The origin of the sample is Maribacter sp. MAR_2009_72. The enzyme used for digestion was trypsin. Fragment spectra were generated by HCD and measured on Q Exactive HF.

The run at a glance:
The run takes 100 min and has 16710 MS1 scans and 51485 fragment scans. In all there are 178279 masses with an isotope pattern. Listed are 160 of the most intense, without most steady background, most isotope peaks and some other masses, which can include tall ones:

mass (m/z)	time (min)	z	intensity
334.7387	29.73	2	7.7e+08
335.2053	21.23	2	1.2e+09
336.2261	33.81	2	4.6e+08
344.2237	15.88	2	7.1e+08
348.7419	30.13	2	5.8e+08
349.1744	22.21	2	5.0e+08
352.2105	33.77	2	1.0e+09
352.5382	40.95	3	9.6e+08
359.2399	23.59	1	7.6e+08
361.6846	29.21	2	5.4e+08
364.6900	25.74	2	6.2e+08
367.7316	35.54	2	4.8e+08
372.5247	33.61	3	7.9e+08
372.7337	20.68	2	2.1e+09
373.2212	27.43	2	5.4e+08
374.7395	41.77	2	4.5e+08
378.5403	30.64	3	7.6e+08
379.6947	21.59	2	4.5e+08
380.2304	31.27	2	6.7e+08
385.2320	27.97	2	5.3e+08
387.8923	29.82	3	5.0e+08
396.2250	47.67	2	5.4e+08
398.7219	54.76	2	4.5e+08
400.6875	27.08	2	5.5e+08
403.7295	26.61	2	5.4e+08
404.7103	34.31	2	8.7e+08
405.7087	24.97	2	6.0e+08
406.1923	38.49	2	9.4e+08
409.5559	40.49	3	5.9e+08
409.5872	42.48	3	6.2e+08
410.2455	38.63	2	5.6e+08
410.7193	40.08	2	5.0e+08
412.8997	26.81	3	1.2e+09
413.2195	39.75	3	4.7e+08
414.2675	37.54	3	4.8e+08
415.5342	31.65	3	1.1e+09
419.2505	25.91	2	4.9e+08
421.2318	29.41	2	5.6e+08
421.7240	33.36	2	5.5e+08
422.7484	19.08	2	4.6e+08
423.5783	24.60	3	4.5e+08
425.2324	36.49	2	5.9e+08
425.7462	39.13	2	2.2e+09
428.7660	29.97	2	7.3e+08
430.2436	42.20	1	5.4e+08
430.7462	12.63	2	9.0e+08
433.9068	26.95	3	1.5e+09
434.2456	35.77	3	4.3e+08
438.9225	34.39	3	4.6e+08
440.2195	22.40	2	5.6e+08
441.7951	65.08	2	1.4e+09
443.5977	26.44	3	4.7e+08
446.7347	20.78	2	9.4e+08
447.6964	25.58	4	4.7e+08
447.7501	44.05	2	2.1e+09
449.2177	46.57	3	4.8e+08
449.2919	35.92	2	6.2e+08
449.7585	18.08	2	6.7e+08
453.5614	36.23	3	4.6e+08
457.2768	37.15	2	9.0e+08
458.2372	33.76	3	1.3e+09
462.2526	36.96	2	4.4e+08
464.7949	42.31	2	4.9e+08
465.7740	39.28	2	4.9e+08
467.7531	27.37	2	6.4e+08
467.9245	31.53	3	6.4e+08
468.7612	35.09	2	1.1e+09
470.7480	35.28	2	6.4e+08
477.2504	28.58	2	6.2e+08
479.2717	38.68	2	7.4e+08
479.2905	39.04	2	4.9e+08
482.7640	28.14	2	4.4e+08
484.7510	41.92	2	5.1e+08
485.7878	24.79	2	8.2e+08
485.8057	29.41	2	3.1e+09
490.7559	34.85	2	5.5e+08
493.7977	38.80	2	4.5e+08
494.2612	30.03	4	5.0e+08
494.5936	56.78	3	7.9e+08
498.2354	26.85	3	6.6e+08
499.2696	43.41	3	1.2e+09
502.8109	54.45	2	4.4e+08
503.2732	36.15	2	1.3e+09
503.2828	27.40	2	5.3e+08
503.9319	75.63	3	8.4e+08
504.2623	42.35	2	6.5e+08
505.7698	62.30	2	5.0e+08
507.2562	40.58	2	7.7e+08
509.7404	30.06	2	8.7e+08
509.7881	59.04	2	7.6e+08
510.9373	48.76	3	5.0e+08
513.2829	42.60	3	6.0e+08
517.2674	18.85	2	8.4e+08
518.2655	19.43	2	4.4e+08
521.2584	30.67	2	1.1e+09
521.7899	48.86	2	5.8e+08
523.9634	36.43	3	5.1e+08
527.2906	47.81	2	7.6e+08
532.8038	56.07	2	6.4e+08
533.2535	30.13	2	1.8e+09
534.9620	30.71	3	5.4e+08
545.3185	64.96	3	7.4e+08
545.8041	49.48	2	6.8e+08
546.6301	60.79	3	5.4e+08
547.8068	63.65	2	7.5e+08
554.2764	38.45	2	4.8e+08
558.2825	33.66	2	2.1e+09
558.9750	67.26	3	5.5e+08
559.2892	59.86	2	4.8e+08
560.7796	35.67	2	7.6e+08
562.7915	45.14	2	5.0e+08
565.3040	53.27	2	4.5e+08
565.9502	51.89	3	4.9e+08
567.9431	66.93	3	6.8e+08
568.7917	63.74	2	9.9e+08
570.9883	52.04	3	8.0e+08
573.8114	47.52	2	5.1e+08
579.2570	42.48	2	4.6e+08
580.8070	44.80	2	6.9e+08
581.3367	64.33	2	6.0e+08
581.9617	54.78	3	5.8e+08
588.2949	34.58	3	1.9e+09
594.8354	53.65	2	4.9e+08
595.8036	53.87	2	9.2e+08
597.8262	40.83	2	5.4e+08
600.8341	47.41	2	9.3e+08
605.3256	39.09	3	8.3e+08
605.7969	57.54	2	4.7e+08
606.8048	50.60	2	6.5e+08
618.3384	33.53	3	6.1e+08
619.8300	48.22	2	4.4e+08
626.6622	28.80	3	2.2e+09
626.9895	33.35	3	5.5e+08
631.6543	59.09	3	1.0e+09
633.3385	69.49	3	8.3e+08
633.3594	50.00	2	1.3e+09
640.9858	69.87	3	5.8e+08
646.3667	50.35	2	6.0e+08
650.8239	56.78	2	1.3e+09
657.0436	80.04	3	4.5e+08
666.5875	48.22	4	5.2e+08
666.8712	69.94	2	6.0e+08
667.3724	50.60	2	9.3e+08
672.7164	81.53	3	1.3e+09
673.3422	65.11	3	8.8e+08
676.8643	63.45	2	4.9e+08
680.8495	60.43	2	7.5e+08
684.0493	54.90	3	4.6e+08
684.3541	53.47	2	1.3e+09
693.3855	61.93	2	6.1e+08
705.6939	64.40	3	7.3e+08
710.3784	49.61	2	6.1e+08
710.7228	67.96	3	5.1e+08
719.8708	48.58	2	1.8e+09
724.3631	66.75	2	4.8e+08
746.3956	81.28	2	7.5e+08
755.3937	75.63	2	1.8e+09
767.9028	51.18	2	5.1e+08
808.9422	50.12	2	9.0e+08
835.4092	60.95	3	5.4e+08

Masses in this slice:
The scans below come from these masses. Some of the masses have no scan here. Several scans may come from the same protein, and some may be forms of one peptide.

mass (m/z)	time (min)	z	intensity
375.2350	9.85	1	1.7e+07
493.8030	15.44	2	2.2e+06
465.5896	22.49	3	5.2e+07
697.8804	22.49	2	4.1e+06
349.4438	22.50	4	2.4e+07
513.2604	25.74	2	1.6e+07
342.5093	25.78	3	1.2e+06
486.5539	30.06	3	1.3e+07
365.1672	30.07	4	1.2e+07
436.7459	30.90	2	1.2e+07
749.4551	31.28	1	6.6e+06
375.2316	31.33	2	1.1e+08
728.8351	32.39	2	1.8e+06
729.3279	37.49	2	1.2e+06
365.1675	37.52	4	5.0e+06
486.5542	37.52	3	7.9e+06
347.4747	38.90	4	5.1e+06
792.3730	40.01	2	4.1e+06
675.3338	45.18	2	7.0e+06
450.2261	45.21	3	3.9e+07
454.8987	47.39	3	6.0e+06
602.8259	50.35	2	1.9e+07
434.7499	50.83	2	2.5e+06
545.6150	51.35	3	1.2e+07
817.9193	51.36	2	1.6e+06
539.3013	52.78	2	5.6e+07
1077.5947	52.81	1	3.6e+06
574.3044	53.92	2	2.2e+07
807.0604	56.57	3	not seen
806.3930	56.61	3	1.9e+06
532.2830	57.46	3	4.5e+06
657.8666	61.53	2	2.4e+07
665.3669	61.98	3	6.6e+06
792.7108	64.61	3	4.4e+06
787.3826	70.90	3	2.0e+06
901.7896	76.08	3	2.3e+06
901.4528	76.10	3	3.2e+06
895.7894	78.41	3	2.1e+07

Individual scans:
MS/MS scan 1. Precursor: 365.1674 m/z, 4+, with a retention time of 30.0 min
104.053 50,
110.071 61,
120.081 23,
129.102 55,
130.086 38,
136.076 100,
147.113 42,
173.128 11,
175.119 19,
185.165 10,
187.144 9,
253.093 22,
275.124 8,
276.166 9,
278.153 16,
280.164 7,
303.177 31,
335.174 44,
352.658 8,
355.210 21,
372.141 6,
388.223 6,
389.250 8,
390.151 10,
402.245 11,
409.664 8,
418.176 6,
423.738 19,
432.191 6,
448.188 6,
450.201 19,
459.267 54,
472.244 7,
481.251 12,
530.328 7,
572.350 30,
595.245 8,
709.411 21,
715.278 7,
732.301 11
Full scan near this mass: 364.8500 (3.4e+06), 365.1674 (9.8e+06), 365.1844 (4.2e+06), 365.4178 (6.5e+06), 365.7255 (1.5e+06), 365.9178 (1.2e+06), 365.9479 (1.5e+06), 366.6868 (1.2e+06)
Rank 1: DNHVEHYLN[Deamidated]GMK, confident, 99%
Fragment assignments:
y1 +K 147.113
y2 +M 278.153
y3 +G 335.174
y4 +N[Deamidated] 450.201
b5 595.245
b6 +H 732.301
b7^2+ +Y 448.188
y1-H2O 129.102
y1-NH3 130.086
y4-H2O 432.191
b6-NH3 715.278
imm. M 104.053
imm. H 110.071
imm. Y 136.076

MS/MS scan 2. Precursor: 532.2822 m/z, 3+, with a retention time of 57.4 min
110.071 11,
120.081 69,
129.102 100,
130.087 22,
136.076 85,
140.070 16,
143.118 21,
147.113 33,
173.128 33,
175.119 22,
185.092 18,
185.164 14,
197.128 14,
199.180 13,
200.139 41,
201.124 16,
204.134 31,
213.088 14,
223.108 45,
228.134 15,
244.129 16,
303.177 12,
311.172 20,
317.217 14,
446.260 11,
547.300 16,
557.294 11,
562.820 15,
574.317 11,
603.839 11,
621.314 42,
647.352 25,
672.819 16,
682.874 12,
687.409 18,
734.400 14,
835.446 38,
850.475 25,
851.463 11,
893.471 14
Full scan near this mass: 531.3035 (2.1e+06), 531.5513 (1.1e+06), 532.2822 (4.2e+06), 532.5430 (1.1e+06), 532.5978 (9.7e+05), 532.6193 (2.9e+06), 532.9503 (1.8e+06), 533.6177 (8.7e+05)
Rank 1: ETASLDKYLQEIGK, confident, 99%
Fragment assignments:
y1 +K 147.113
y2 +G 204.134
y3 +I 317.217
y4 +E 446.260
y5 +Q 574.317
y6 +L 687.409
y7 +Y 850.475
y9^2+ +DK 547.300
y10^2+ +L 603.839
y11^2+ +S 647.352
y12^2+ +A 682.874
y1-H2O 129.102
y1-NH3 130.087
y5-NH3 557.294
b2-H2O 213.088
imm. Y 136.076

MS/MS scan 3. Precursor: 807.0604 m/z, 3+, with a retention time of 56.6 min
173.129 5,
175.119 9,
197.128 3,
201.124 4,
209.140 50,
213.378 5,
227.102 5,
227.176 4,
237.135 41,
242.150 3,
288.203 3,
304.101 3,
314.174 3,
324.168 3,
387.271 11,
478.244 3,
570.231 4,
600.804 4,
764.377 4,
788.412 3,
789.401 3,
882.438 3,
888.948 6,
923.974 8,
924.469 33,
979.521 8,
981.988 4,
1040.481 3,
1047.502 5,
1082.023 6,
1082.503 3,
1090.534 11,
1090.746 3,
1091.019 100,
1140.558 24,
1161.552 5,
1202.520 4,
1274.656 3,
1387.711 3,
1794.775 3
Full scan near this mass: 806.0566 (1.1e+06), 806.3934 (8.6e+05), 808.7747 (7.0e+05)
Rank 1: HVSMDAPLREGEDSN[Deamidated]LYDVLR with an M+2 precursor, fairly confident, 85%
Fragment assignments:
y1 +R 175.119
y2 +L 288.203
y3 +V 387.271
y15^2+ 888.948
y16^2+ +A 924.469
y17^2+ +D 981.988
y18^2+ +M 1047.502
y19^2+ +S 1091.019
y20^2+ +V 1140.558
b2 +HV 237.135
b3 +S 324.168
b5 +MD 570.231
y19-H2O^2+ 1082.023
y19-NH3^2+ 1082.503
a2 209.140

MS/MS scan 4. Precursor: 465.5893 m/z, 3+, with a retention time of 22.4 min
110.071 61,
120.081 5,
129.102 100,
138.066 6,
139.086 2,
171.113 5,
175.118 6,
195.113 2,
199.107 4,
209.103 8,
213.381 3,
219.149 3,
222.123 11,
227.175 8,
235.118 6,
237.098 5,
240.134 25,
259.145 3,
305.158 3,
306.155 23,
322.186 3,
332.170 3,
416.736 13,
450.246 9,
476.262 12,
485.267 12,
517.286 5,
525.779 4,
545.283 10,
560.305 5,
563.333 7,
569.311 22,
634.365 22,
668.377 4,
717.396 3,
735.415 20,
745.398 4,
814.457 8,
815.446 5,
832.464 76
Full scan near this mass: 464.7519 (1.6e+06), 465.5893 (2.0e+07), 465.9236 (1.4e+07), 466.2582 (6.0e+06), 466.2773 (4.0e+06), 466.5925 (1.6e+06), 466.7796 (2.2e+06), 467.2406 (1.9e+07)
Rank 1: EKPAHPTAIQFR, confident, 99%
Fragment assignments:
y1 +R 175.118
y2 +F 322.186
y3 +Q 450.246
y4 +I 563.333
y5 +A 634.365
y6 +T 735.415
y7 +P 832.464
y7^2+ 416.736
y8^2+ +H 485.267
y10^2+ +PA 569.311
y2-NH3 305.158
y6-H2O 717.396
y7-H2O 814.457
y7-NH3 815.446
y8-H2O^2+ 476.262
y10-H2O^2+ 560.305
b2-H2O 240.134
b5-H2O 545.283
int(PT-CO) 171.113
int(PT) 199.107
int(AH) 209.103
int(HP) 235.118
int(PAH) 306.155
imm. H 110.071
imm. F 120.081

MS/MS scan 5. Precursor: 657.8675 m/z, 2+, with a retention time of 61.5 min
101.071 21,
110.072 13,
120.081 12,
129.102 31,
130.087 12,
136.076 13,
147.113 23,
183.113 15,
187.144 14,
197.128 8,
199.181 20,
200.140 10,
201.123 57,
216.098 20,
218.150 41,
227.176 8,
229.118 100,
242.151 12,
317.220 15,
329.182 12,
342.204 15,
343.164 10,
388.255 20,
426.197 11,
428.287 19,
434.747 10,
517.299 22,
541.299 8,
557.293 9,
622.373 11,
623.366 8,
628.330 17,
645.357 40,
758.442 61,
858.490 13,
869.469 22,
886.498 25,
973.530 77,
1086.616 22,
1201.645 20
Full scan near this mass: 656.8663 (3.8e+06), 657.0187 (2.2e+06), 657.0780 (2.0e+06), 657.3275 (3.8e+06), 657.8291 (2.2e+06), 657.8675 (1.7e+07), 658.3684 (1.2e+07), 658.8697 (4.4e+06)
Rank 1: IDLSQLQEAVAK, confident, 99%
Fragment assignments:
y1 +K 147.113
y2 +A 218.150
y3 +V 317.220
y4 +A 388.255
y5 +E 517.299
y6 +Q 645.357
y7 +L 758.442
y8 +Q 886.498
y9 +S 973.530
y10 +L 1086.616
y11 +D 1201.645
b2 +ID 229.118
b3 +L 342.204
b5 +SQ 557.293
y1-H2O 129.102
y1-NH3 130.087
y2-H2O 200.140
y6-NH3 628.330
y8-NH3 869.469
y8-H2O^2+ 434.747
a2 201.123
int(SQ) 216.098
int(QL) 242.151
int(LSQ) 329.182
imm. Q 101.071

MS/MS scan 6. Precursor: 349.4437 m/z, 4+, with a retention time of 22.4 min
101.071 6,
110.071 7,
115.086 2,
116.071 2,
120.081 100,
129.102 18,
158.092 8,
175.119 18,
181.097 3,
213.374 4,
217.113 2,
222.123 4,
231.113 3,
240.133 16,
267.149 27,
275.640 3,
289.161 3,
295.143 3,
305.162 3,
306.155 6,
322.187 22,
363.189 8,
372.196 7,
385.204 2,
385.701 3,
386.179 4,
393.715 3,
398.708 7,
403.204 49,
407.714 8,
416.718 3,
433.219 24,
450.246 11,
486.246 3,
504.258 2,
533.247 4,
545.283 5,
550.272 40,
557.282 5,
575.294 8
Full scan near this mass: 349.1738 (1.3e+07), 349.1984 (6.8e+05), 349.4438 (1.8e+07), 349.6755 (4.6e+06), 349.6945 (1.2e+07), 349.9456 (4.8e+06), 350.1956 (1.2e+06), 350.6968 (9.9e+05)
Same neutral mass as scan 4, in a different charge state and at about the same time. Recurring here: scan 4's y1, y2 and y3.
Rank 1: EKPAHPTAIQFR, fairly confident, 90%
Fragment assignments:
y1 +R 175.119
y2 +F 322.187
y3 +Q 450.246
b8^2+ 416.718
y1-NH3 158.092
y2-NH3 305.162
y3-NH3 433.219
y3-NH3^2+ 217.113
b2-H2O 240.133
b5-H2O 545.283
b7-H2O^2+ 372.196
b8-H2O^2+ 407.714
int(PAH) 306.155
int(PAHPT) 504.258
int(PAHPTA) 575.294
imm. Q 101.071
imm. H 110.071
imm. F 120.081

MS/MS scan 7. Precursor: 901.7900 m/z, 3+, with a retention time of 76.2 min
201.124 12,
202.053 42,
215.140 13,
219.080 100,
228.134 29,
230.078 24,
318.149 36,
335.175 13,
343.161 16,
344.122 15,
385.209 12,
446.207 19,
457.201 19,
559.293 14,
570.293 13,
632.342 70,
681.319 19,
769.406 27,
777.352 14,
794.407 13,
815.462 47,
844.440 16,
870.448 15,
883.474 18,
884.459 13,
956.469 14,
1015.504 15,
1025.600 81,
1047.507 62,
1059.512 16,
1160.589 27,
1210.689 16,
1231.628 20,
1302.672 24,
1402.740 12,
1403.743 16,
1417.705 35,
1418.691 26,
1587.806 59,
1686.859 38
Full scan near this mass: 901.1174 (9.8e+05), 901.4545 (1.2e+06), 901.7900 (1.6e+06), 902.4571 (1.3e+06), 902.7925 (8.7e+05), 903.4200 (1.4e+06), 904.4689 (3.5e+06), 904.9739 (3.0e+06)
Rank 1: AM[Oxidation]VQLNDNIVGLDAAIFMHPTTWK with an M+2 precursor, fairly confident, 95%
Fragment assignments:
y5 632.342
y6 +H 769.406
y6^2+ 385.209
y8 +FM 1047.507
y9 +I 1160.589
y10 +A 1231.628
y11 +A 1302.672
y12 +D 1417.705
y14 +GL 1587.806
y14^2+ 794.407
y15 +V 1686.859
b2 +AM[Oxidation] 219.080
b3 +V 318.149
b4 +Q 446.207
b5 +L 559.293
b9 1015.504
int(VQ) 228.134
int(ND) 230.078
int(LND) 343.161
int(NDN) 344.122

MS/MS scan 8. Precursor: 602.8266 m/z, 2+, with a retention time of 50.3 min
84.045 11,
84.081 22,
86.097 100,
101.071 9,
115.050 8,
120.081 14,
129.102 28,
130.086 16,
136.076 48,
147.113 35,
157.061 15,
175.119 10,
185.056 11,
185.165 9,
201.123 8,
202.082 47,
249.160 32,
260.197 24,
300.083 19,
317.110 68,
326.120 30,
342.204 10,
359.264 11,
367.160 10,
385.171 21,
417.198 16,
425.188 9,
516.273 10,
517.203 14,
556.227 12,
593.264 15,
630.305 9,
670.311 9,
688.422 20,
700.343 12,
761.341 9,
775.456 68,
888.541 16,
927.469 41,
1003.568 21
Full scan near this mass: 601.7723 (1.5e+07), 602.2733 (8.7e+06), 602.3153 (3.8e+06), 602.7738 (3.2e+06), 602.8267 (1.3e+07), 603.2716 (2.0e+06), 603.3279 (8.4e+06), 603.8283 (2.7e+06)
Rank 1: SNDLSSELVLK, confident, 99%
Fragment assignments:
y1 +K 147.113
y2 +L 260.197
y3 +V 359.264
y6 +SEL 688.422
y7 +S 775.456
y8 +L 888.541
y9 +D 1003.568
b2 +SN 202.082
b3 +D 317.110
y1-H2O 129.102
y1-NH3 130.086
b2-NH3 185.056
b3-NH3 300.083
int(LS) 201.123
int(ELV) 342.204
int(LSSE) 417.198
imm. E-H2O 84.045
imm. K-NH3 84.081
imm. L/I 86.097

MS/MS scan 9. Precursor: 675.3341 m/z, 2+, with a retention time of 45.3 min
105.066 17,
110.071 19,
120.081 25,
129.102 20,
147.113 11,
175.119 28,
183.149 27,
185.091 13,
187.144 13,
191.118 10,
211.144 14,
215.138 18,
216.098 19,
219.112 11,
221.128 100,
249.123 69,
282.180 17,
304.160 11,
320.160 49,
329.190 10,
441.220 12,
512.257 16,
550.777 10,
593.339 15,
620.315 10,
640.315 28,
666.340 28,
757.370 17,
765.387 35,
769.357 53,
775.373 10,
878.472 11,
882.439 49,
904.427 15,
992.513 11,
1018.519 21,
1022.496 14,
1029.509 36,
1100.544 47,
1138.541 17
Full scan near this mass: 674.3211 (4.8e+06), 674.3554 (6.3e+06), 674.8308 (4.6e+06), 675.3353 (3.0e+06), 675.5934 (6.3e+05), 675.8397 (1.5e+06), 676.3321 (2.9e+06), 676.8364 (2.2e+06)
Rank 1: TFAFLEQAHER with an M+1 precursor, confident, 99%
Fragment assignments:
y1 +R 175.119
y2 +E 304.160
y3 +H 441.220
y4 +A 512.257
y5 +Q 640.315
y6 +E 769.357
y7 +L 882.439
y8 +F 1029.509
y9 +A 1100.544
y9^2+ 550.777
b2 +TF 249.123
b3 +A 320.160
a2 221.128
int(FA-CO) 191.118
int(FA) 219.112
imm. H 110.071
imm. F 120.081

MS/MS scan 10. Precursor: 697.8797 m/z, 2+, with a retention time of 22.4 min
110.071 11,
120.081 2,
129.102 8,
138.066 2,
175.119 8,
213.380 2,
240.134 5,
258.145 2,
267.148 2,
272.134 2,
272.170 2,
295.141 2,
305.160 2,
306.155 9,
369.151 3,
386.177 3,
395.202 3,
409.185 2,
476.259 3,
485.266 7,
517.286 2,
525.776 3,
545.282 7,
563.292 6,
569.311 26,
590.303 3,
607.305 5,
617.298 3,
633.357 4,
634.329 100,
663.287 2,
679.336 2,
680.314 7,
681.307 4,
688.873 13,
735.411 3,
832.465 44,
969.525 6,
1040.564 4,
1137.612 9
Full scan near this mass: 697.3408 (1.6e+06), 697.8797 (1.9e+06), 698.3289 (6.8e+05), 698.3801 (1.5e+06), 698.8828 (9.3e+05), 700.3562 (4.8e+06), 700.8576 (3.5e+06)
Same neutral mass as scan 4, in a different charge state and at about the same time. Recurring here: that scan's y1, y6, y7, y8^2+ and y10^2+.
Rank 1: EKPAHPTAIQFR, confident, 99%
Fragment assignments:
y1 +R 175.119
y6 735.411
y7 +P 832.465
y8 +H 969.525
y8^2+ 485.266
y9 +A 1040.564
y10 +P 1137.612
y10^2+ 569.311
y11^2+ +K 633.357
b2 +EK 258.145
b5 +PAH 563.292
y2-NH3 305.160
y8-H2O^2+ 476.259
b2-H2O 240.134
b5-H2O 545.282
p-H2O^2+ 688.873
int(PAH) 306.155
imm. H 110.071
imm. F 120.081

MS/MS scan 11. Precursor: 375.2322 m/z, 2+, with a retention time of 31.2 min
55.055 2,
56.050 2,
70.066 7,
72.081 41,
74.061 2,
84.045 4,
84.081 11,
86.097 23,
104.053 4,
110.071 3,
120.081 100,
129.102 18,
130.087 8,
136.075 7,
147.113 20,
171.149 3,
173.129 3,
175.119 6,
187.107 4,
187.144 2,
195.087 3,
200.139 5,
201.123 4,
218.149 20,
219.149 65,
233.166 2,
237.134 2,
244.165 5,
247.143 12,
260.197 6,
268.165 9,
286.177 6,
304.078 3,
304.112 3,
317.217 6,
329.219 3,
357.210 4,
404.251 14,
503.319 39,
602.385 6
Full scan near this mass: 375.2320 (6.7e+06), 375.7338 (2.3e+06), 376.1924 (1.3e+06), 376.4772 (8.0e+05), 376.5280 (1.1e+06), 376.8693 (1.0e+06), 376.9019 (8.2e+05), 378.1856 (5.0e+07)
Rank 1: FVVSVAK, confident, 99%
Fragment assignments:
y1 +K 147.113
y2 +A 218.149
y3 +V 317.217
y4 +S 404.251
y5 +V 503.319
y6 +V 602.385
b2 +FV 247.143
y1-H2O 129.102
y1-NH3 130.087
y2-H2O 200.139
y2-NH3 201.123
a2 219.149
int(VS) 187.107
int(VVS-H2O) 268.165
int(VVS) 286.177
int(VSVA) 357.210
imm. V 72.081
imm. K-NH3 84.081
imm. F 120.081

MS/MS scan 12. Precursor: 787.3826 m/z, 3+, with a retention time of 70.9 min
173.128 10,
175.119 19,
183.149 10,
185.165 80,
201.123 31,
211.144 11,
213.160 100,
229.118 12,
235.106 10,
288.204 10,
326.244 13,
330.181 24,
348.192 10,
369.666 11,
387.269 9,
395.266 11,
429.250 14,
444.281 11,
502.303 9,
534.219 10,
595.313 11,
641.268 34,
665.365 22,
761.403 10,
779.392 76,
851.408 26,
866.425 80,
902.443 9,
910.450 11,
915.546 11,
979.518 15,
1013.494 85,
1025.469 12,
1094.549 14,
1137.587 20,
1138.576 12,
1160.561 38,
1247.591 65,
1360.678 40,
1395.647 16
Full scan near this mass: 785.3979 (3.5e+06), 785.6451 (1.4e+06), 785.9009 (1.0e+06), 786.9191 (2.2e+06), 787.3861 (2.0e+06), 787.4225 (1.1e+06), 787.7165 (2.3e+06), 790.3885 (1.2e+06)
Rank 1: HVSMDAPLIDGEDSNLYDVLR with an M+1 precursor, confident, 98%
Fragment assignments:
y1 +R 175.119
y2 +L 288.204
y3 +V 387.269
y4 +D 502.303
y5 +Y 665.365
y8 +SNL 979.518
y9 +D 1094.549
y12 +DGE 1395.647
b6 641.268
b7^2+ +P 369.666
b8 +L 851.408
b12-H2O 1247.591
int(APLI) 395.266

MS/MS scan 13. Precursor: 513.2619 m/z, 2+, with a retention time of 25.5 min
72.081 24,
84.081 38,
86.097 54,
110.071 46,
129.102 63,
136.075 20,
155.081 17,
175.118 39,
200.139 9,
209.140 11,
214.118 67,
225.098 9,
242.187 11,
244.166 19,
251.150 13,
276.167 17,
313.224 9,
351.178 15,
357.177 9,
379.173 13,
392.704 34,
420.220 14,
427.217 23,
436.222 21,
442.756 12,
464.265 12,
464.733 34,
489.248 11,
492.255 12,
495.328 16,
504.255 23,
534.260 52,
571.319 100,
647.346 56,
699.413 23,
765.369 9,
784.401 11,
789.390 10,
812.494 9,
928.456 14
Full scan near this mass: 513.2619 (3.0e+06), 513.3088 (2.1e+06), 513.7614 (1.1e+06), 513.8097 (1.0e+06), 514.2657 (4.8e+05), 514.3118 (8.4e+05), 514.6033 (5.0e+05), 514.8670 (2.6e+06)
Rank 1: PGSHLNSGTR, confident, 99%
Fragment assignments:
y1 +R 175.118
y2 +T 276.167
y4 +SG 420.220
y5 +N 534.260
y6 +L 647.346
y7 +H 784.401
y7^2+ 392.704
y8^2+ +S 436.222
y9 +G 928.456
y9^2+ 464.733
b2 +PG 155.081
b4 +SH 379.173
b5 +L 492.255
y8-H2O^2+ 427.217
a3 214.118
a4 351.178
p-H2O^2+ 504.255
int(SH) 225.098
int(HL) 251.150
imm. L/I 86.097
imm. H 110.071

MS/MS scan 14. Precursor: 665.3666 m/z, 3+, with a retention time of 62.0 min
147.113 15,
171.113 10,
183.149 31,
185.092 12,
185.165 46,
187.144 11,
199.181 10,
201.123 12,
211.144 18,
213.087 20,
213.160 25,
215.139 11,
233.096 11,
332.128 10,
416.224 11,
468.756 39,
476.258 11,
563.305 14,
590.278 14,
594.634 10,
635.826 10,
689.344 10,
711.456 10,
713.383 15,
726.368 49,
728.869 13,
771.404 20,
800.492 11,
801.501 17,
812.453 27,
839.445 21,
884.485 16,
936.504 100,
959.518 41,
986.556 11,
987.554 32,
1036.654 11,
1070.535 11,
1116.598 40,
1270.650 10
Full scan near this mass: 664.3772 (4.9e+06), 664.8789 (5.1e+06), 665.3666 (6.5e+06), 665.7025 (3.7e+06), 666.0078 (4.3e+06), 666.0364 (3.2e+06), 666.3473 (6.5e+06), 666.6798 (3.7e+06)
Rank 1: ILDKNEVFVPLYSEVTK, confident, 99%
Fragment assignments:
y1 +K 147.113
y5 563.305
y6 +Y 726.368
y7 +L 839.445
y8 +P 936.504
y8^2+ 468.756
b6 713.383
b7 +V 812.453
b8 +F 959.518
a2 199.181
int(PL-CO) 183.149
int(VT) 201.123
int(PL) 211.144
int(PLYSE) 590.278

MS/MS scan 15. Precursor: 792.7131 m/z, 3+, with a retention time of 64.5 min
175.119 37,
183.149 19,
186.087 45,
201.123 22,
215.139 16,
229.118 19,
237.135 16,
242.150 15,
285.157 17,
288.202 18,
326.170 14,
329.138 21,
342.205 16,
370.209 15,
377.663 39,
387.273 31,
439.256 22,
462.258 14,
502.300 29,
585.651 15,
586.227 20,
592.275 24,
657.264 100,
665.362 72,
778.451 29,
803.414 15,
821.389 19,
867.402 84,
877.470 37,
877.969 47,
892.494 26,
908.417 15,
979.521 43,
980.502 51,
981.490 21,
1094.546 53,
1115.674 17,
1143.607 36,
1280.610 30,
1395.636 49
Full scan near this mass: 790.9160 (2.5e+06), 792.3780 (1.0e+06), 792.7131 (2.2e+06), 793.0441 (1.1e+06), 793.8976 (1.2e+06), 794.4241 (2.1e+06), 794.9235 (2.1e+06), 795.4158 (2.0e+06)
Rank 1: HVSM[Oxidation]DAPLIDGEDSNLYDVLR with an M+1 precursor, confident, 99%
Fragment assignments:
y1 +R 175.119
y2 +L 288.202
y3 +V 387.273
y4 +D 502.300
y5 +Y 665.362
y6 +L 778.451
y7 +N 892.494
y8 +S 979.521
y9 +D 1094.546
y11 +GE 1280.610
y12 +D 1395.636
b2 +HV 237.135
b5 +SM[Oxidation]D 586.227
b6 +A 657.264
b6^2+ 329.138
b7^2+ +P 377.663
b8 +L 867.402
int(ID-CO) 201.123
int(ID) 229.118
int(LID) 342.205
int(PLID) 439.256

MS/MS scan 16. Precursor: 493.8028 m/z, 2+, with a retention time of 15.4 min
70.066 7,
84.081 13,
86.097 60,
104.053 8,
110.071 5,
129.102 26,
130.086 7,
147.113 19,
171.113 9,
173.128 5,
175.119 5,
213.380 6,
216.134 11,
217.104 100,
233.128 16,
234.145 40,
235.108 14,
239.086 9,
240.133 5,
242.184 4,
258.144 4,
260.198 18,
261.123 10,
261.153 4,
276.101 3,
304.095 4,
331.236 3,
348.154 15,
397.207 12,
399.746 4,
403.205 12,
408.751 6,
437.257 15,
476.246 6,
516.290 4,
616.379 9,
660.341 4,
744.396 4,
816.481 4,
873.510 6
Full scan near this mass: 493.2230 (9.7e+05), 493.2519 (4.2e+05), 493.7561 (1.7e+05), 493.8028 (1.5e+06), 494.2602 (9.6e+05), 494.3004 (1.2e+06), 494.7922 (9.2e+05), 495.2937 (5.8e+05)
Rank 1: IGSINKINK, confident, 99%
Fragment assignments:
y1 +K 147.113
y2 +N 261.153
y5 +NKI 616.379
y7 +SI 816.481
y7^2+ 408.751
y8 +G 873.510
y8^2+ 437.257
b2 +IG 171.113
b3 +S 258.144
y1-H2O 129.102
y1-NH3 130.086
y7-H2O^2+ 399.746
b3-H2O 240.133
imm. K-NH3 84.081
imm. L/I 86.097

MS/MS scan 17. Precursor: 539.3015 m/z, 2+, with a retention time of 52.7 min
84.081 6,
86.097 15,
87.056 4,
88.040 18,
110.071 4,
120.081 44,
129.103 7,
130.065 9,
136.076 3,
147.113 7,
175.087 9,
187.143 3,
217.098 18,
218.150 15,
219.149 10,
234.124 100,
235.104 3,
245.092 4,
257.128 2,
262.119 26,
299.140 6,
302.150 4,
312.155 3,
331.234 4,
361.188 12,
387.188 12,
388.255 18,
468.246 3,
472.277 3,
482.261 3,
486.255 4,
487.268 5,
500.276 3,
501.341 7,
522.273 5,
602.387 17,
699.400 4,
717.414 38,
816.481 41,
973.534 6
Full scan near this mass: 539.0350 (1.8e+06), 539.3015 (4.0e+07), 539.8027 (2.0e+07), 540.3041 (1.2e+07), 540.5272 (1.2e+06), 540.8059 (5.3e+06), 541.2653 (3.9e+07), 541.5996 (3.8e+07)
Rank 1: NFVDTIGIAK, confident, 99%
Fragment assignments:
y1 +K 147.113
y2 +A 218.150
y3 +I 331.234
y4 +G 388.255
y5 +I 501.341
y6 +T 602.387
y7 +D 717.414
y8 +V 816.481
b2 +NF 262.119
b3 +V 361.188
y1-H2O 129.103
y7-H2O 699.400
b2-NH3 245.092
a1 87.056
a2 234.124
int(DTIG) 387.188
imm. K-NH3 84.081
imm. L/I 86.097
imm. D 88.040
imm. F 120.081

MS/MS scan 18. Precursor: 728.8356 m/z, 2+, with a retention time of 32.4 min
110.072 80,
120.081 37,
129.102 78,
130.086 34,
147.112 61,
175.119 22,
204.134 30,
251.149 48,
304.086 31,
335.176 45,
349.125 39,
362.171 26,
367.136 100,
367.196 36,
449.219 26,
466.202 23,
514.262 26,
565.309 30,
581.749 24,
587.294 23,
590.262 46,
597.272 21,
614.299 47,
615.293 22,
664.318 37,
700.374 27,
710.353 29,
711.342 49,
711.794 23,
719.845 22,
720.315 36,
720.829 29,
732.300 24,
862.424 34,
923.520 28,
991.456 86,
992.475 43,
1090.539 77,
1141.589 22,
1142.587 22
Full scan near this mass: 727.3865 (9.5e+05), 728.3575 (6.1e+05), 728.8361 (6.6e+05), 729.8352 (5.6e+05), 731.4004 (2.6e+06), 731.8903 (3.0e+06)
Compared with scan 1, the neutral mass is about 0.98 Da lighter. Shared peaks include that scan's b6, y1 and y3. Moved by the same mass: that scan's y4 to 449.219.
Rank 1: DNHVEHYLNGMK, confident, 99%
Fragment assignments:
y1 +K 147.112
y3 +GM 335.176
y4 +N 449.219
y7 +HYL 862.424
y8 +E 991.456
y9 +V 1090.539
y10^2+ +H 614.299
b3 +DNH 367.136
b4 +V 466.202
b6 +EH 732.300
b10^2+ 590.262
y1-H2O 129.102
y1-NH3 130.086
b3-H2O 349.125
b10-NH3^2+ 581.749
p-NH3^2+ 720.315
imm. H 110.072

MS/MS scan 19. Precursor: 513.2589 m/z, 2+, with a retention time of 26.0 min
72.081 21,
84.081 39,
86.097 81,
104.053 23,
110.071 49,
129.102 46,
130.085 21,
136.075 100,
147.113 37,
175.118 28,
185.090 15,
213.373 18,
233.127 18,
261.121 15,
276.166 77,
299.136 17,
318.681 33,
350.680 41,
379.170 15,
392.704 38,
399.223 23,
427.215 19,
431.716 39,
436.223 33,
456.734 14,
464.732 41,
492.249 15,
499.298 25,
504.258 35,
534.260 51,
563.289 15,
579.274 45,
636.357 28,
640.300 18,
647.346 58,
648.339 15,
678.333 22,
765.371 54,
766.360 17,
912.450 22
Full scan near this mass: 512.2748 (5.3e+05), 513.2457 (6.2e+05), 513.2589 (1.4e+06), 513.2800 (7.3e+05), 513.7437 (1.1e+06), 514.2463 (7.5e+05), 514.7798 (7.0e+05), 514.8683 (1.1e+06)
The same precursor as scan 13. Shared peaks include scan 13's b5, y1, y2, y5, y6, y7^2+, y8^2+ and y9^2+.
Rank 1: PGSHLNSGTR, confident, 99%
Fragment assignments:
y1 +R 175.118
y2 +T 276.166
y5 +NSG 534.260
y6 +L 647.346
y7^2+ +H 392.704
y8^2+ +S 436.223
y9^2+ +G 464.732
b4 379.170
b5 +L 492.249
y8-H2O^2+ 427.215
p-H2O^2+ 504.258
imm. L/I 86.097
imm. H 110.071

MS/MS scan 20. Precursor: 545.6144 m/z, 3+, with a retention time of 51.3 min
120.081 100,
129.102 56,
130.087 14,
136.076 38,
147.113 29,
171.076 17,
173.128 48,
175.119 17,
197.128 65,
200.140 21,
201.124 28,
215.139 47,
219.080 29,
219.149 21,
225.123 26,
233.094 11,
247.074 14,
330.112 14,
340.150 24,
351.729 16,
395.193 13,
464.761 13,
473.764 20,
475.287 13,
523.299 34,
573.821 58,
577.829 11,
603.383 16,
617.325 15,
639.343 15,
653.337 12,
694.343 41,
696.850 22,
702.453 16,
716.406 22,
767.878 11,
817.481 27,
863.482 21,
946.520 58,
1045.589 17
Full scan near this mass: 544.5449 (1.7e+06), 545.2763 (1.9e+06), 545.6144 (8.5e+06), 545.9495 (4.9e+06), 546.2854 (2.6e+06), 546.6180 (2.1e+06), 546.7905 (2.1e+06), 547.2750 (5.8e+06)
Rank 1: ELDMTVEDVKQSLK, confident, 99%
Fragment assignments:
y1 +K 147.113
y4 +QSL 475.287
y5 +K 603.383
y6 +V 702.453
y6^2+ 351.729
y7 +D 817.481
y8 +E 946.520
y8^2+ 473.764
y9 +V 1045.589
y9^2+ 523.299
y10^2+ +T 573.821
y11^2+ +M 639.343
y12^2+ +D 696.850
y1-H2O 129.102
y1-NH3 130.087
y8-H2O^2+ 464.761
b2-H2O 225.123
b3-H2O 340.150
a2 215.139
int(TV-CO) 173.128
int(TV) 201.124
int(DM-CO) 219.080
int(MT) 233.094
int(DM) 247.074

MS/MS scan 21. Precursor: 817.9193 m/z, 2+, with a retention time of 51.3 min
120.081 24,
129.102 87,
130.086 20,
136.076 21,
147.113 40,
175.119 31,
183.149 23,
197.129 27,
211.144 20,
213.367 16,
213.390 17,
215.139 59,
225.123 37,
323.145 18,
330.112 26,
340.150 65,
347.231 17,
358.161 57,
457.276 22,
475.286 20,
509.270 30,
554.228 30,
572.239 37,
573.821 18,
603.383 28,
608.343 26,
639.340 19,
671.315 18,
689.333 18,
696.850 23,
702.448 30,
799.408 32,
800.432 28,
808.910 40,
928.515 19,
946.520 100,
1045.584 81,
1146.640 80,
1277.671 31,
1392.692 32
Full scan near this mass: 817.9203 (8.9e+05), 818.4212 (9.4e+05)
Same neutral mass as scan 20, at another charge and at about the same time. Recurring here: scan 20's y4, y5, y6, y8, y9, y10^2+, y11^2+ and y12^2+.
Rank 1: ELDMTVEDVKQSLK, confident, 99%
Fragment assignments:
y1 +K 147.113
y3 +SL 347.231
y4 +Q 475.286
y5 +K 603.383
y6 +V 702.448
y8 +ED 946.520
y9 +V 1045.584
y10 +T 1146.640
y10^2+ 573.821
y11 +M 1277.671
y11^2+ 639.340
y12 +D 1392.692
y12^2+ 696.850
b3 +ELD 358.161
y1-H2O 129.102
y1-NH3 130.086
y4-H2O 457.276
y8-H2O 928.515
b2-H2O 225.123
b3-H2O 340.150
b5-H2O 572.239
b6-H2O 671.315
a2 215.139
p-H2O^2+ 808.910

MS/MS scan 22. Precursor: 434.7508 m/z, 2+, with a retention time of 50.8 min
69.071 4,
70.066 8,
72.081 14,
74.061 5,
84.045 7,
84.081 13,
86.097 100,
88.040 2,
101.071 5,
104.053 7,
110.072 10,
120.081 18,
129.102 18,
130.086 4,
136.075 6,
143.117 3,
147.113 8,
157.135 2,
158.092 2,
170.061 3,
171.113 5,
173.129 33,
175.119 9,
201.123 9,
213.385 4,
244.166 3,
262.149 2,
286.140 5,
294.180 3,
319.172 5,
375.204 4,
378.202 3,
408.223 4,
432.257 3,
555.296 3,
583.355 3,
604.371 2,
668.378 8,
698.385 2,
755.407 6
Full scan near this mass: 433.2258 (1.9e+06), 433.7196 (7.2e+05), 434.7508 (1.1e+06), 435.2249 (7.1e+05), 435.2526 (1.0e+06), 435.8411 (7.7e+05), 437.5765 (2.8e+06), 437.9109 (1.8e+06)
Rank 1: TVLFNFK, fairly confident, 85%
Fragment assignments:
y1 +K 147.113
y2 +F 294.180
y3 +N 408.223
y4 +F 555.296
y5 +L 668.378
b2 +TV 201.123
y1-H2O 129.102
y1-NH3 130.086
a1 74.061
a2 173.129
int(LFN) 375.204
imm. V 72.081
imm. K-NH3 84.081
imm. L/I 86.097
imm. F 120.081

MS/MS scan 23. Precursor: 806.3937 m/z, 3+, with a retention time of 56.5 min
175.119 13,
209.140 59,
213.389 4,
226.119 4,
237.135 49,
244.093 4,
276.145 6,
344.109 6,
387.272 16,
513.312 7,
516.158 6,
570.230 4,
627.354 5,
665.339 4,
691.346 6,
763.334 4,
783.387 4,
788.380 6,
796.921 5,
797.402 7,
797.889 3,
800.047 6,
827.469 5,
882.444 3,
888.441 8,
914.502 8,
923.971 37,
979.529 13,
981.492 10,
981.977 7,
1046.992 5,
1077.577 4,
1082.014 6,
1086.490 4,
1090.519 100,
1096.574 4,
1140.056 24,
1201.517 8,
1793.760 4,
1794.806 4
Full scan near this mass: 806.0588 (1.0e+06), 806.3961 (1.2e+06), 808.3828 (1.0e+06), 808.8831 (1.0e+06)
Rank 1: HVSMDAPLREGEDSNLYDVLR with an M+1 precursor, confident, 99%
Fragment assignments:
y1 +R 175.119
y3 +VL 387.272
y8 979.529
y13^2+ 783.387
y15^2+ +PL 888.441
y16^2+ +A 923.971
y17^2+ +D 981.492
y18^2+ +M 1046.992
y19^2+ +S 1090.519
y20^2+ +V 1140.056
b2 +HV 237.135
b5 +SMD 570.230
y19-NH3^2+ 1082.014
a2 209.140
p-H2O^3+ 800.047

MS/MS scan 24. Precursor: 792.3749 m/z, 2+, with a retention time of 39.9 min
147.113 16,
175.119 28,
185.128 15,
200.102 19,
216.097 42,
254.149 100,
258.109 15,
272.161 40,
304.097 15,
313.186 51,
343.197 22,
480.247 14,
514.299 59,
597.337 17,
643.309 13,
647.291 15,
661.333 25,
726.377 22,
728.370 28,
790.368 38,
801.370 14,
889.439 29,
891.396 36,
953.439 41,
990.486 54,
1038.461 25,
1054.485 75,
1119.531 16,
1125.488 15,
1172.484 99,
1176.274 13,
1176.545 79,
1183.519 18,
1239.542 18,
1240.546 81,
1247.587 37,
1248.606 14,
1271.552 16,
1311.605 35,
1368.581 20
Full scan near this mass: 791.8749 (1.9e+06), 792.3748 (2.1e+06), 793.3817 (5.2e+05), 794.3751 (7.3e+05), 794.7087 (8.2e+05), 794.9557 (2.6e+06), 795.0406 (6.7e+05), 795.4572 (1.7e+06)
Rank 1: QAIVPSEEDNYYR, tentative, 45%
Fragment assignments:
y1 +R 175.119
y9 1172.484
y10 +V 1271.552
b2 +QA 200.102
b3 +I 313.186

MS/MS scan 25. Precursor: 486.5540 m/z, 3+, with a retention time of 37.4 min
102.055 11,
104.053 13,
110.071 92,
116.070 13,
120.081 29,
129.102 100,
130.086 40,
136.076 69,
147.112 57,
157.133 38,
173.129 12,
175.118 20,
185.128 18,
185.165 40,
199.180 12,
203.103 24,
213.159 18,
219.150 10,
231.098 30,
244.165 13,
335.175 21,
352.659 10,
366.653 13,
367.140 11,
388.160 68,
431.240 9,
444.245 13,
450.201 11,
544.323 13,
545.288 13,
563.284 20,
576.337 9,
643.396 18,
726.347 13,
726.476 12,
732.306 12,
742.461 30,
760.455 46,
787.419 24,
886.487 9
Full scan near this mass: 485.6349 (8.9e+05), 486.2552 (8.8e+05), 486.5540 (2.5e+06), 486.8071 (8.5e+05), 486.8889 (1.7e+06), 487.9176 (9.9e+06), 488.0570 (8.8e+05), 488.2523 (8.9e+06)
Same neutral mass as scan 1, in a different charge state, but 7 min later. Shared peaks include that scan's b6, y1, y3 and y4.
Rank 1: DNHVEHYLN[Deamidated]GMK, confident, 99%
Fragment assignments:
y1 +K 147.112
y3 +GM 335.175
y4 +N[Deamidated] 450.201
y5 +L 563.284
y6 +Y 726.347
b3 +DNH 367.140
b6 +VEH 732.306
b6^2+ 366.653
y1-H2O 129.102
y1-NH3 130.086
imm. E 102.055
imm. M 104.053
imm. H 110.071
imm. Y 136.076

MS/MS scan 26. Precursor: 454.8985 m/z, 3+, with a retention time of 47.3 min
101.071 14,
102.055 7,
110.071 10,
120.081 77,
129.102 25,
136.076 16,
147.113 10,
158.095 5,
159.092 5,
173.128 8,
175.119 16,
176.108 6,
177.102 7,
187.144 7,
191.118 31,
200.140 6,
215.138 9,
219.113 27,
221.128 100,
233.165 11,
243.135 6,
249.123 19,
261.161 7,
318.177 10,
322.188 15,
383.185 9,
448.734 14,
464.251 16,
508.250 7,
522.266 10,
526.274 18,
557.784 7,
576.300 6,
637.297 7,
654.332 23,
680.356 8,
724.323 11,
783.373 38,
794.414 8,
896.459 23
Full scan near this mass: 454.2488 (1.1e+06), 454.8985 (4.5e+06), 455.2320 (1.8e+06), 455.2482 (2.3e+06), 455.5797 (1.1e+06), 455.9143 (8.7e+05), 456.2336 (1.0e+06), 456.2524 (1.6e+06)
Rank 1: TFAFLEQAHE[Methyl]R, fairly confident, 90%
Fragment assignments:
y1 +R 175.119
y2 +E[Methyl] 318.177
y4 +AH 526.274
y5 +Q 654.332
y6 +E 783.373
y7 +L 896.459
y7^2+ 448.734
y8^2+ +F 522.266
y9^2+ +A 557.784
b2 +TF 249.123
y6-H2O^2+ 383.185
a2 221.128
int(FA-CO) 191.118
int(LE-CO) 215.138
int(FA) 219.113
int(FL-CO) 233.165
int(LE) 243.135
int(FL) 261.161
imm. Q 101.071
imm. E 102.055
imm. H 110.071
imm. F 120.081

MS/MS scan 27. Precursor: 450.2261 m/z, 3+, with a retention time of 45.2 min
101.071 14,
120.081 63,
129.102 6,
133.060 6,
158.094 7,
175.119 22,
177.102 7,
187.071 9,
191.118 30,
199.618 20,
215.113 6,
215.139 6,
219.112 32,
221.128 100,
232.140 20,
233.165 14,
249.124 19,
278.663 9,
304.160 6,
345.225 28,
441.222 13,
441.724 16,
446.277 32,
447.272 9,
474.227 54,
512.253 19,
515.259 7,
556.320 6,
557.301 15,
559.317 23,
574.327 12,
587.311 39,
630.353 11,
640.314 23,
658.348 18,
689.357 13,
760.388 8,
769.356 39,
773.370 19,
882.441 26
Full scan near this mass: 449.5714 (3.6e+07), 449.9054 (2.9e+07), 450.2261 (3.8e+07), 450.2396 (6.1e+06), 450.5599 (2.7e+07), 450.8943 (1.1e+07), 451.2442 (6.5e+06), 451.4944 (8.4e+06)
Relative to scan 26, this peptide measures about 14.02 Da lighter. Shared peaks include that scan's b2 and y1. Moved by the same mass: that scan's y2 to 304.160, y4 to 512.253, y5 to 640.314, y6 to 769.356, y7 to 882.441.
Rank 1: TFAFLEQAHER, confident, 99%
Fragment assignments:
y1 +R 175.119
y2 +E 304.160
y3 +H 441.222
y4 +A 512.253
y5 +Q 640.314
y6 +E 769.356
y7 +L 882.441
y7^2+ 441.724
y8^2+ +F 515.259
b2 +TF 249.124
y1-NH3 158.094
a2 221.128
int(FA-CO) 191.118
int(FA) 219.112
imm. Q 101.071
imm. F 120.081
Likely interfering peptide: RWMIADQTLGR (3+), giving y2 232.140, y3 345.225, b3 474.227, y5 574.327, b4 587.311, b5 658.348, y6 689.357, y7 760.388, b6 773.370

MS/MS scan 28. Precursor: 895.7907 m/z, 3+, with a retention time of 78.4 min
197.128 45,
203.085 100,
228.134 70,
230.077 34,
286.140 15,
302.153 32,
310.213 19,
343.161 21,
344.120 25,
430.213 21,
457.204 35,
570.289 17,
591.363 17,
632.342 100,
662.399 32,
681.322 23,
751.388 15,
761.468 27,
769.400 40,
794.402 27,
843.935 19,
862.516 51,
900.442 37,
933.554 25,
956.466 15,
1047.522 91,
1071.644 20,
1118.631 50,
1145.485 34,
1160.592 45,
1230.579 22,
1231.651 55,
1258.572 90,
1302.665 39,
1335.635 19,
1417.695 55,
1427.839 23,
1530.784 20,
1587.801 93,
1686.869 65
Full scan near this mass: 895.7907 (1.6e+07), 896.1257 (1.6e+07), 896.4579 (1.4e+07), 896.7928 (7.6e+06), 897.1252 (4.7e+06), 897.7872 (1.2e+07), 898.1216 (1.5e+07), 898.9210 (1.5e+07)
Rank 1: AMVQLNDNIVGLDAAIFMHPTTWK, confident, 99%
Fragment assignments:
y5 632.342
y6 +H 769.400
y7 +M 900.442
y9 +IF 1160.592
y11 +AA 1302.665
y12 +D 1417.695
y13 +L 1530.784
y14 +G 1587.801
y14^2+ 794.402
y15 +V 1686.869
y15^2+ 843.935
b2 +AM 203.085
b3 +V 302.153
b4 +Q 430.213
y6-H2O 751.388
int(VQ) 228.134
int(ND) 230.077
int(GLD) 286.140
int(LND) 343.161
int(NDN) 344.120
int(LNDN) 457.204

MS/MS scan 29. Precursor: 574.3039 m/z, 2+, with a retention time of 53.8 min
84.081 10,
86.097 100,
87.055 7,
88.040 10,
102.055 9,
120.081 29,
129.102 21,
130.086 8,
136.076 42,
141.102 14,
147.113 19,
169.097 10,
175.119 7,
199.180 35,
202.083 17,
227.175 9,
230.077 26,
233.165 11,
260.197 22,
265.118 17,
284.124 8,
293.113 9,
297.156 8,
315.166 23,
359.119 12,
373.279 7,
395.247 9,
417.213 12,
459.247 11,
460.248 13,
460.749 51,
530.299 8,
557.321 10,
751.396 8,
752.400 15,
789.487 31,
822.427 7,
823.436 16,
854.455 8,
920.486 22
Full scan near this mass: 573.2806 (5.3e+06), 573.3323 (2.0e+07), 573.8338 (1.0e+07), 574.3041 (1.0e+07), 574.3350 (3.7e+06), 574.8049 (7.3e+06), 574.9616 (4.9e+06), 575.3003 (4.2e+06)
Rank 1: NDEPTFAILK, confident, 99%
Fragment assignments:
y1 +K 147.113
y2 +L 260.197
y3 +I 373.279
y7 789.487
y7^2+ 395.247
b2 +ND 230.077
b3 +E 359.119
y1-H2O 129.102
y1-NH3 130.086
a1 87.055
a2 202.083
int(IL-CO) 199.180
int(IL) 227.175
int(PTFA) 417.213
int(PTFAI) 530.299
imm. K-NH3 84.081
imm. L/I 86.097
imm. D 88.040
imm. E 102.055
imm. F 120.081

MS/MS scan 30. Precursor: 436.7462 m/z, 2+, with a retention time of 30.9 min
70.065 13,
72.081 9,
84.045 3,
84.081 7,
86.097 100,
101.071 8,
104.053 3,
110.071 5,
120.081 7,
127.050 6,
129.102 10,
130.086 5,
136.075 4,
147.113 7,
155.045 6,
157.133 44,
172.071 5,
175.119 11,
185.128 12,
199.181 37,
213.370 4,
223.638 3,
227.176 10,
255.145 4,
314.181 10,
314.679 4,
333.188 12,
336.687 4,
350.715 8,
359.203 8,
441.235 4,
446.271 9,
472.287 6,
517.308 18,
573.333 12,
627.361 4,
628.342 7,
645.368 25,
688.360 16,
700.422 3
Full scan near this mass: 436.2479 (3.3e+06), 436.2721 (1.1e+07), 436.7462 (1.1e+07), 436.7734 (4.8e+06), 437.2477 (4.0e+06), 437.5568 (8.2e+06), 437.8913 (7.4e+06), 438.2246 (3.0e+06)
Rank 1: ALDTLSPR, fairly confident, 90%
Fragment assignments:
y1 +R 175.119
y3 +SP 359.203
y4 +L 472.287
y5 +T 573.333
y6 +D 688.360
b2 +AL 185.128
y2-NH3 255.145
a2 157.133
imm. P 70.065
imm. L/I 86.097

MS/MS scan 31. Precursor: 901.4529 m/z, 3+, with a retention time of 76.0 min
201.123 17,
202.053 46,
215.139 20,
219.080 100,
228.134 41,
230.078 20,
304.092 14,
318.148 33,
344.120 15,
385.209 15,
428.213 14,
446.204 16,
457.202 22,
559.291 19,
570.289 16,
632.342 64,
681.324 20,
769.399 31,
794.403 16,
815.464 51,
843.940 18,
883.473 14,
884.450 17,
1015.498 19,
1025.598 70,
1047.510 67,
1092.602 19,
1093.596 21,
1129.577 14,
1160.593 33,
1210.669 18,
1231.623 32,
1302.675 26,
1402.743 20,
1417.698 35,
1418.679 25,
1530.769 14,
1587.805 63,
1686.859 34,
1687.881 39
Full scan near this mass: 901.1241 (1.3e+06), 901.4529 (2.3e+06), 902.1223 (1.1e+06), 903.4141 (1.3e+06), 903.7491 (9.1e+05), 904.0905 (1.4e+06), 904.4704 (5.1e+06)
Rank 1: AM[Oxidation]VQLNDNIVGLDAAIFMHPTTWK with an M+1 precursor, leaning, 80% / AM[Oxidation]VQLNDN[Deamidated]IVGLDAAIFMHPTTWK, doubtful, 15%
Deamidation and a 13C precursor both add about 1 Da.
Fragment assignments (top candidate):
y5 632.342
y6 +H 769.399
y6^2+ 385.209
y8 +FM 1047.510
y9 +I 1160.593
y10 +A 1231.623
y11 +A 1302.675
y12 +D 1417.698
y13 +L 1530.769
y14 +G 1587.805
y14^2+ 794.403
y15 +V 1686.859
y15^2+ 843.940
b2 +AM[Oxidation] 219.080
b3 +V 318.148
b4 +Q 446.204
b5 +L 559.291
b9 1015.498
int(VQ) 228.134
int(ND) 230.078
int(NDN) 344.120
int(LNDN) 457.202

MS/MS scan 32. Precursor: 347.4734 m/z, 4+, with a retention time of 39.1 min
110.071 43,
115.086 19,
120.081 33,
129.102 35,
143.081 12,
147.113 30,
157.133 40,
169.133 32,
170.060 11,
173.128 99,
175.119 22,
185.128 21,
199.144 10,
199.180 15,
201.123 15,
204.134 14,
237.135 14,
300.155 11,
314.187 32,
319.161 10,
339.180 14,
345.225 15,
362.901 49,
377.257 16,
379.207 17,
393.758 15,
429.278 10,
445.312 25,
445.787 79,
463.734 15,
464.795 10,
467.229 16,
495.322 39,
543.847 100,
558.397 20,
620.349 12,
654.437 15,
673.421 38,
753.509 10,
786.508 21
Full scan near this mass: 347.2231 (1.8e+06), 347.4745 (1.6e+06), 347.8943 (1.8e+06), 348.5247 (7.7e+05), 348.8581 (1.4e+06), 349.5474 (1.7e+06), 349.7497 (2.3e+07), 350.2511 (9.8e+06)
Rank 1: VSIPVHVLIRPR with an M+1 precursor, confident, 99%
Fragment assignments:
y1 +R 175.119
y5 654.437
y6 +V 753.509
y6^2+ 377.257
y7^2+ +H 445.787
y8^2+ +V 495.322
y9^2+ +P 543.847
y9^3+ 362.901
imm. H 110.071

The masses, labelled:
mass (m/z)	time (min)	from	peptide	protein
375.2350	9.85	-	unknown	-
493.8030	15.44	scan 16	IGSINKINK	RNA polymerase subunit sigma (A0A223V6Y7)
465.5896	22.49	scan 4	EKPAHPTAIQFR	-
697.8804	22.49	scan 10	EKPAHPTAIQFR	-
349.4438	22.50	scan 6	EKPAHPTAIQFR	-
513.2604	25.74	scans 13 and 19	PGSHLNSGTR	-
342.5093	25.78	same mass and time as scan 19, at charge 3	PGSHLNSGTR	-
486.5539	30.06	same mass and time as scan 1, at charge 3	DNHVEHYLN[Deamidated]GMK	-
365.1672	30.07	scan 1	DNHVEHYLN[Deamidated]GMK	-
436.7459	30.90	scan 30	ALDTLSPR	a variant or close relative of RNA polymerase subunit sigma (A0A223V6Y7)
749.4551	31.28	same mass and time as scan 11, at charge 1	FVVSVAK	RNA polymerase subunit sigma (A0A223V6Y7)
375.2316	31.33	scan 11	FVVSVAK	RNA polymerase subunit sigma (A0A223V6Y7)
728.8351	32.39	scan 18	DNHVEHYLNGMK	-
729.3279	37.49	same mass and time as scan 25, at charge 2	DNHVEHYLN[Deamidated]GMK	-
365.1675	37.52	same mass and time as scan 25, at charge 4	DNHVEHYLN[Deamidated]GMK	-
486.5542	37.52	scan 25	DNHVEHYLN[Deamidated]GMK	-
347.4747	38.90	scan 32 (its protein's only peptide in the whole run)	VSIPVHVLIRPR with an M+1 precursor	cutC (rests on one peptide)
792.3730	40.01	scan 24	QAIVPSEEDNYYR (only a guess)	-
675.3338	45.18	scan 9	TFAFLEQAHER with an M+1 precursor	RNA polymerase subunit sigma (A0A223V6Y7)
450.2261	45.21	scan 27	TFAFLEQAHER	RNA polymerase subunit sigma (A0A223V6Y7)
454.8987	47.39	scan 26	TFAFLEQAHE[Methyl]R	RNA polymerase subunit sigma (A0A223V6Y7)
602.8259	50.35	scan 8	SNDLSSELVLK	-
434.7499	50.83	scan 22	TVLFNFK	-
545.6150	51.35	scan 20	ELDMTVEDVKQSLK	RNA polymerase subunit sigma (A0A223V6Y7)
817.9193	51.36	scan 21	ELDMTVEDVKQSLK	RNA polymerase subunit sigma (A0A223V6Y7)
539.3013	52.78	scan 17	NFVDTIGIAK	-
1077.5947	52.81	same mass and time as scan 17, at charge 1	NFVDTIGIAK	-
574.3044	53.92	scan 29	NDEPTFAILK	-
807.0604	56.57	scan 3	HVSMDAPLREGEDSN[Deamidated]LYDVLR with an M+2 precursor	a variant or close relative of RNA polymerase subunit sigma (A0A223V6Y7)
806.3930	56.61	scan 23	HVSMDAPLREGEDSNLYDVLR with an M+1 precursor	a variant or close relative of RNA polymerase subunit sigma (A0A223V6Y7)
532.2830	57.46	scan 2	ETASLDKYLQEIGK	RNA polymerase subunit sigma (A0A223V6Y7)
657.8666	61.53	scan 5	IDLSQLQEAVAK	-
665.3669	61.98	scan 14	ILDKNEVFVPLYSEVTK	-
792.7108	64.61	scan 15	HVSM[Oxidation]DAPLIDGEDSNLYDVLR with an M+1 precursor	RNA polymerase subunit sigma (A0A223V6Y7)
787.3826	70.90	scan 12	HVSMDAPLIDGEDSNLYDVLR with an M+1 precursor	RNA polymerase subunit sigma (A0A223V6Y7)
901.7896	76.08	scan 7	AM[Oxidation]VQLNDNIVGLDAAIFMHPTTWK with an M+2 precursor	-
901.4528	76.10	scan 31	AM[Oxidation]VQLNDNIVGLDAAIFMHPTTWK with an M+1 precursor (uncertain)	-
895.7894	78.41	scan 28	AMVQLNDNIVGLDAAIFMHPTTWK	-

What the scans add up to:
- Scans 2, 3, 9, 11, 12, 15, 16, 20, 21, 23, 26, 27 and 30: 8 peptides of RNA polymerase subunit sigma (CJ263_13710, A0A223V6Y7, Maribacter cobaltidurans) or of its close relatives.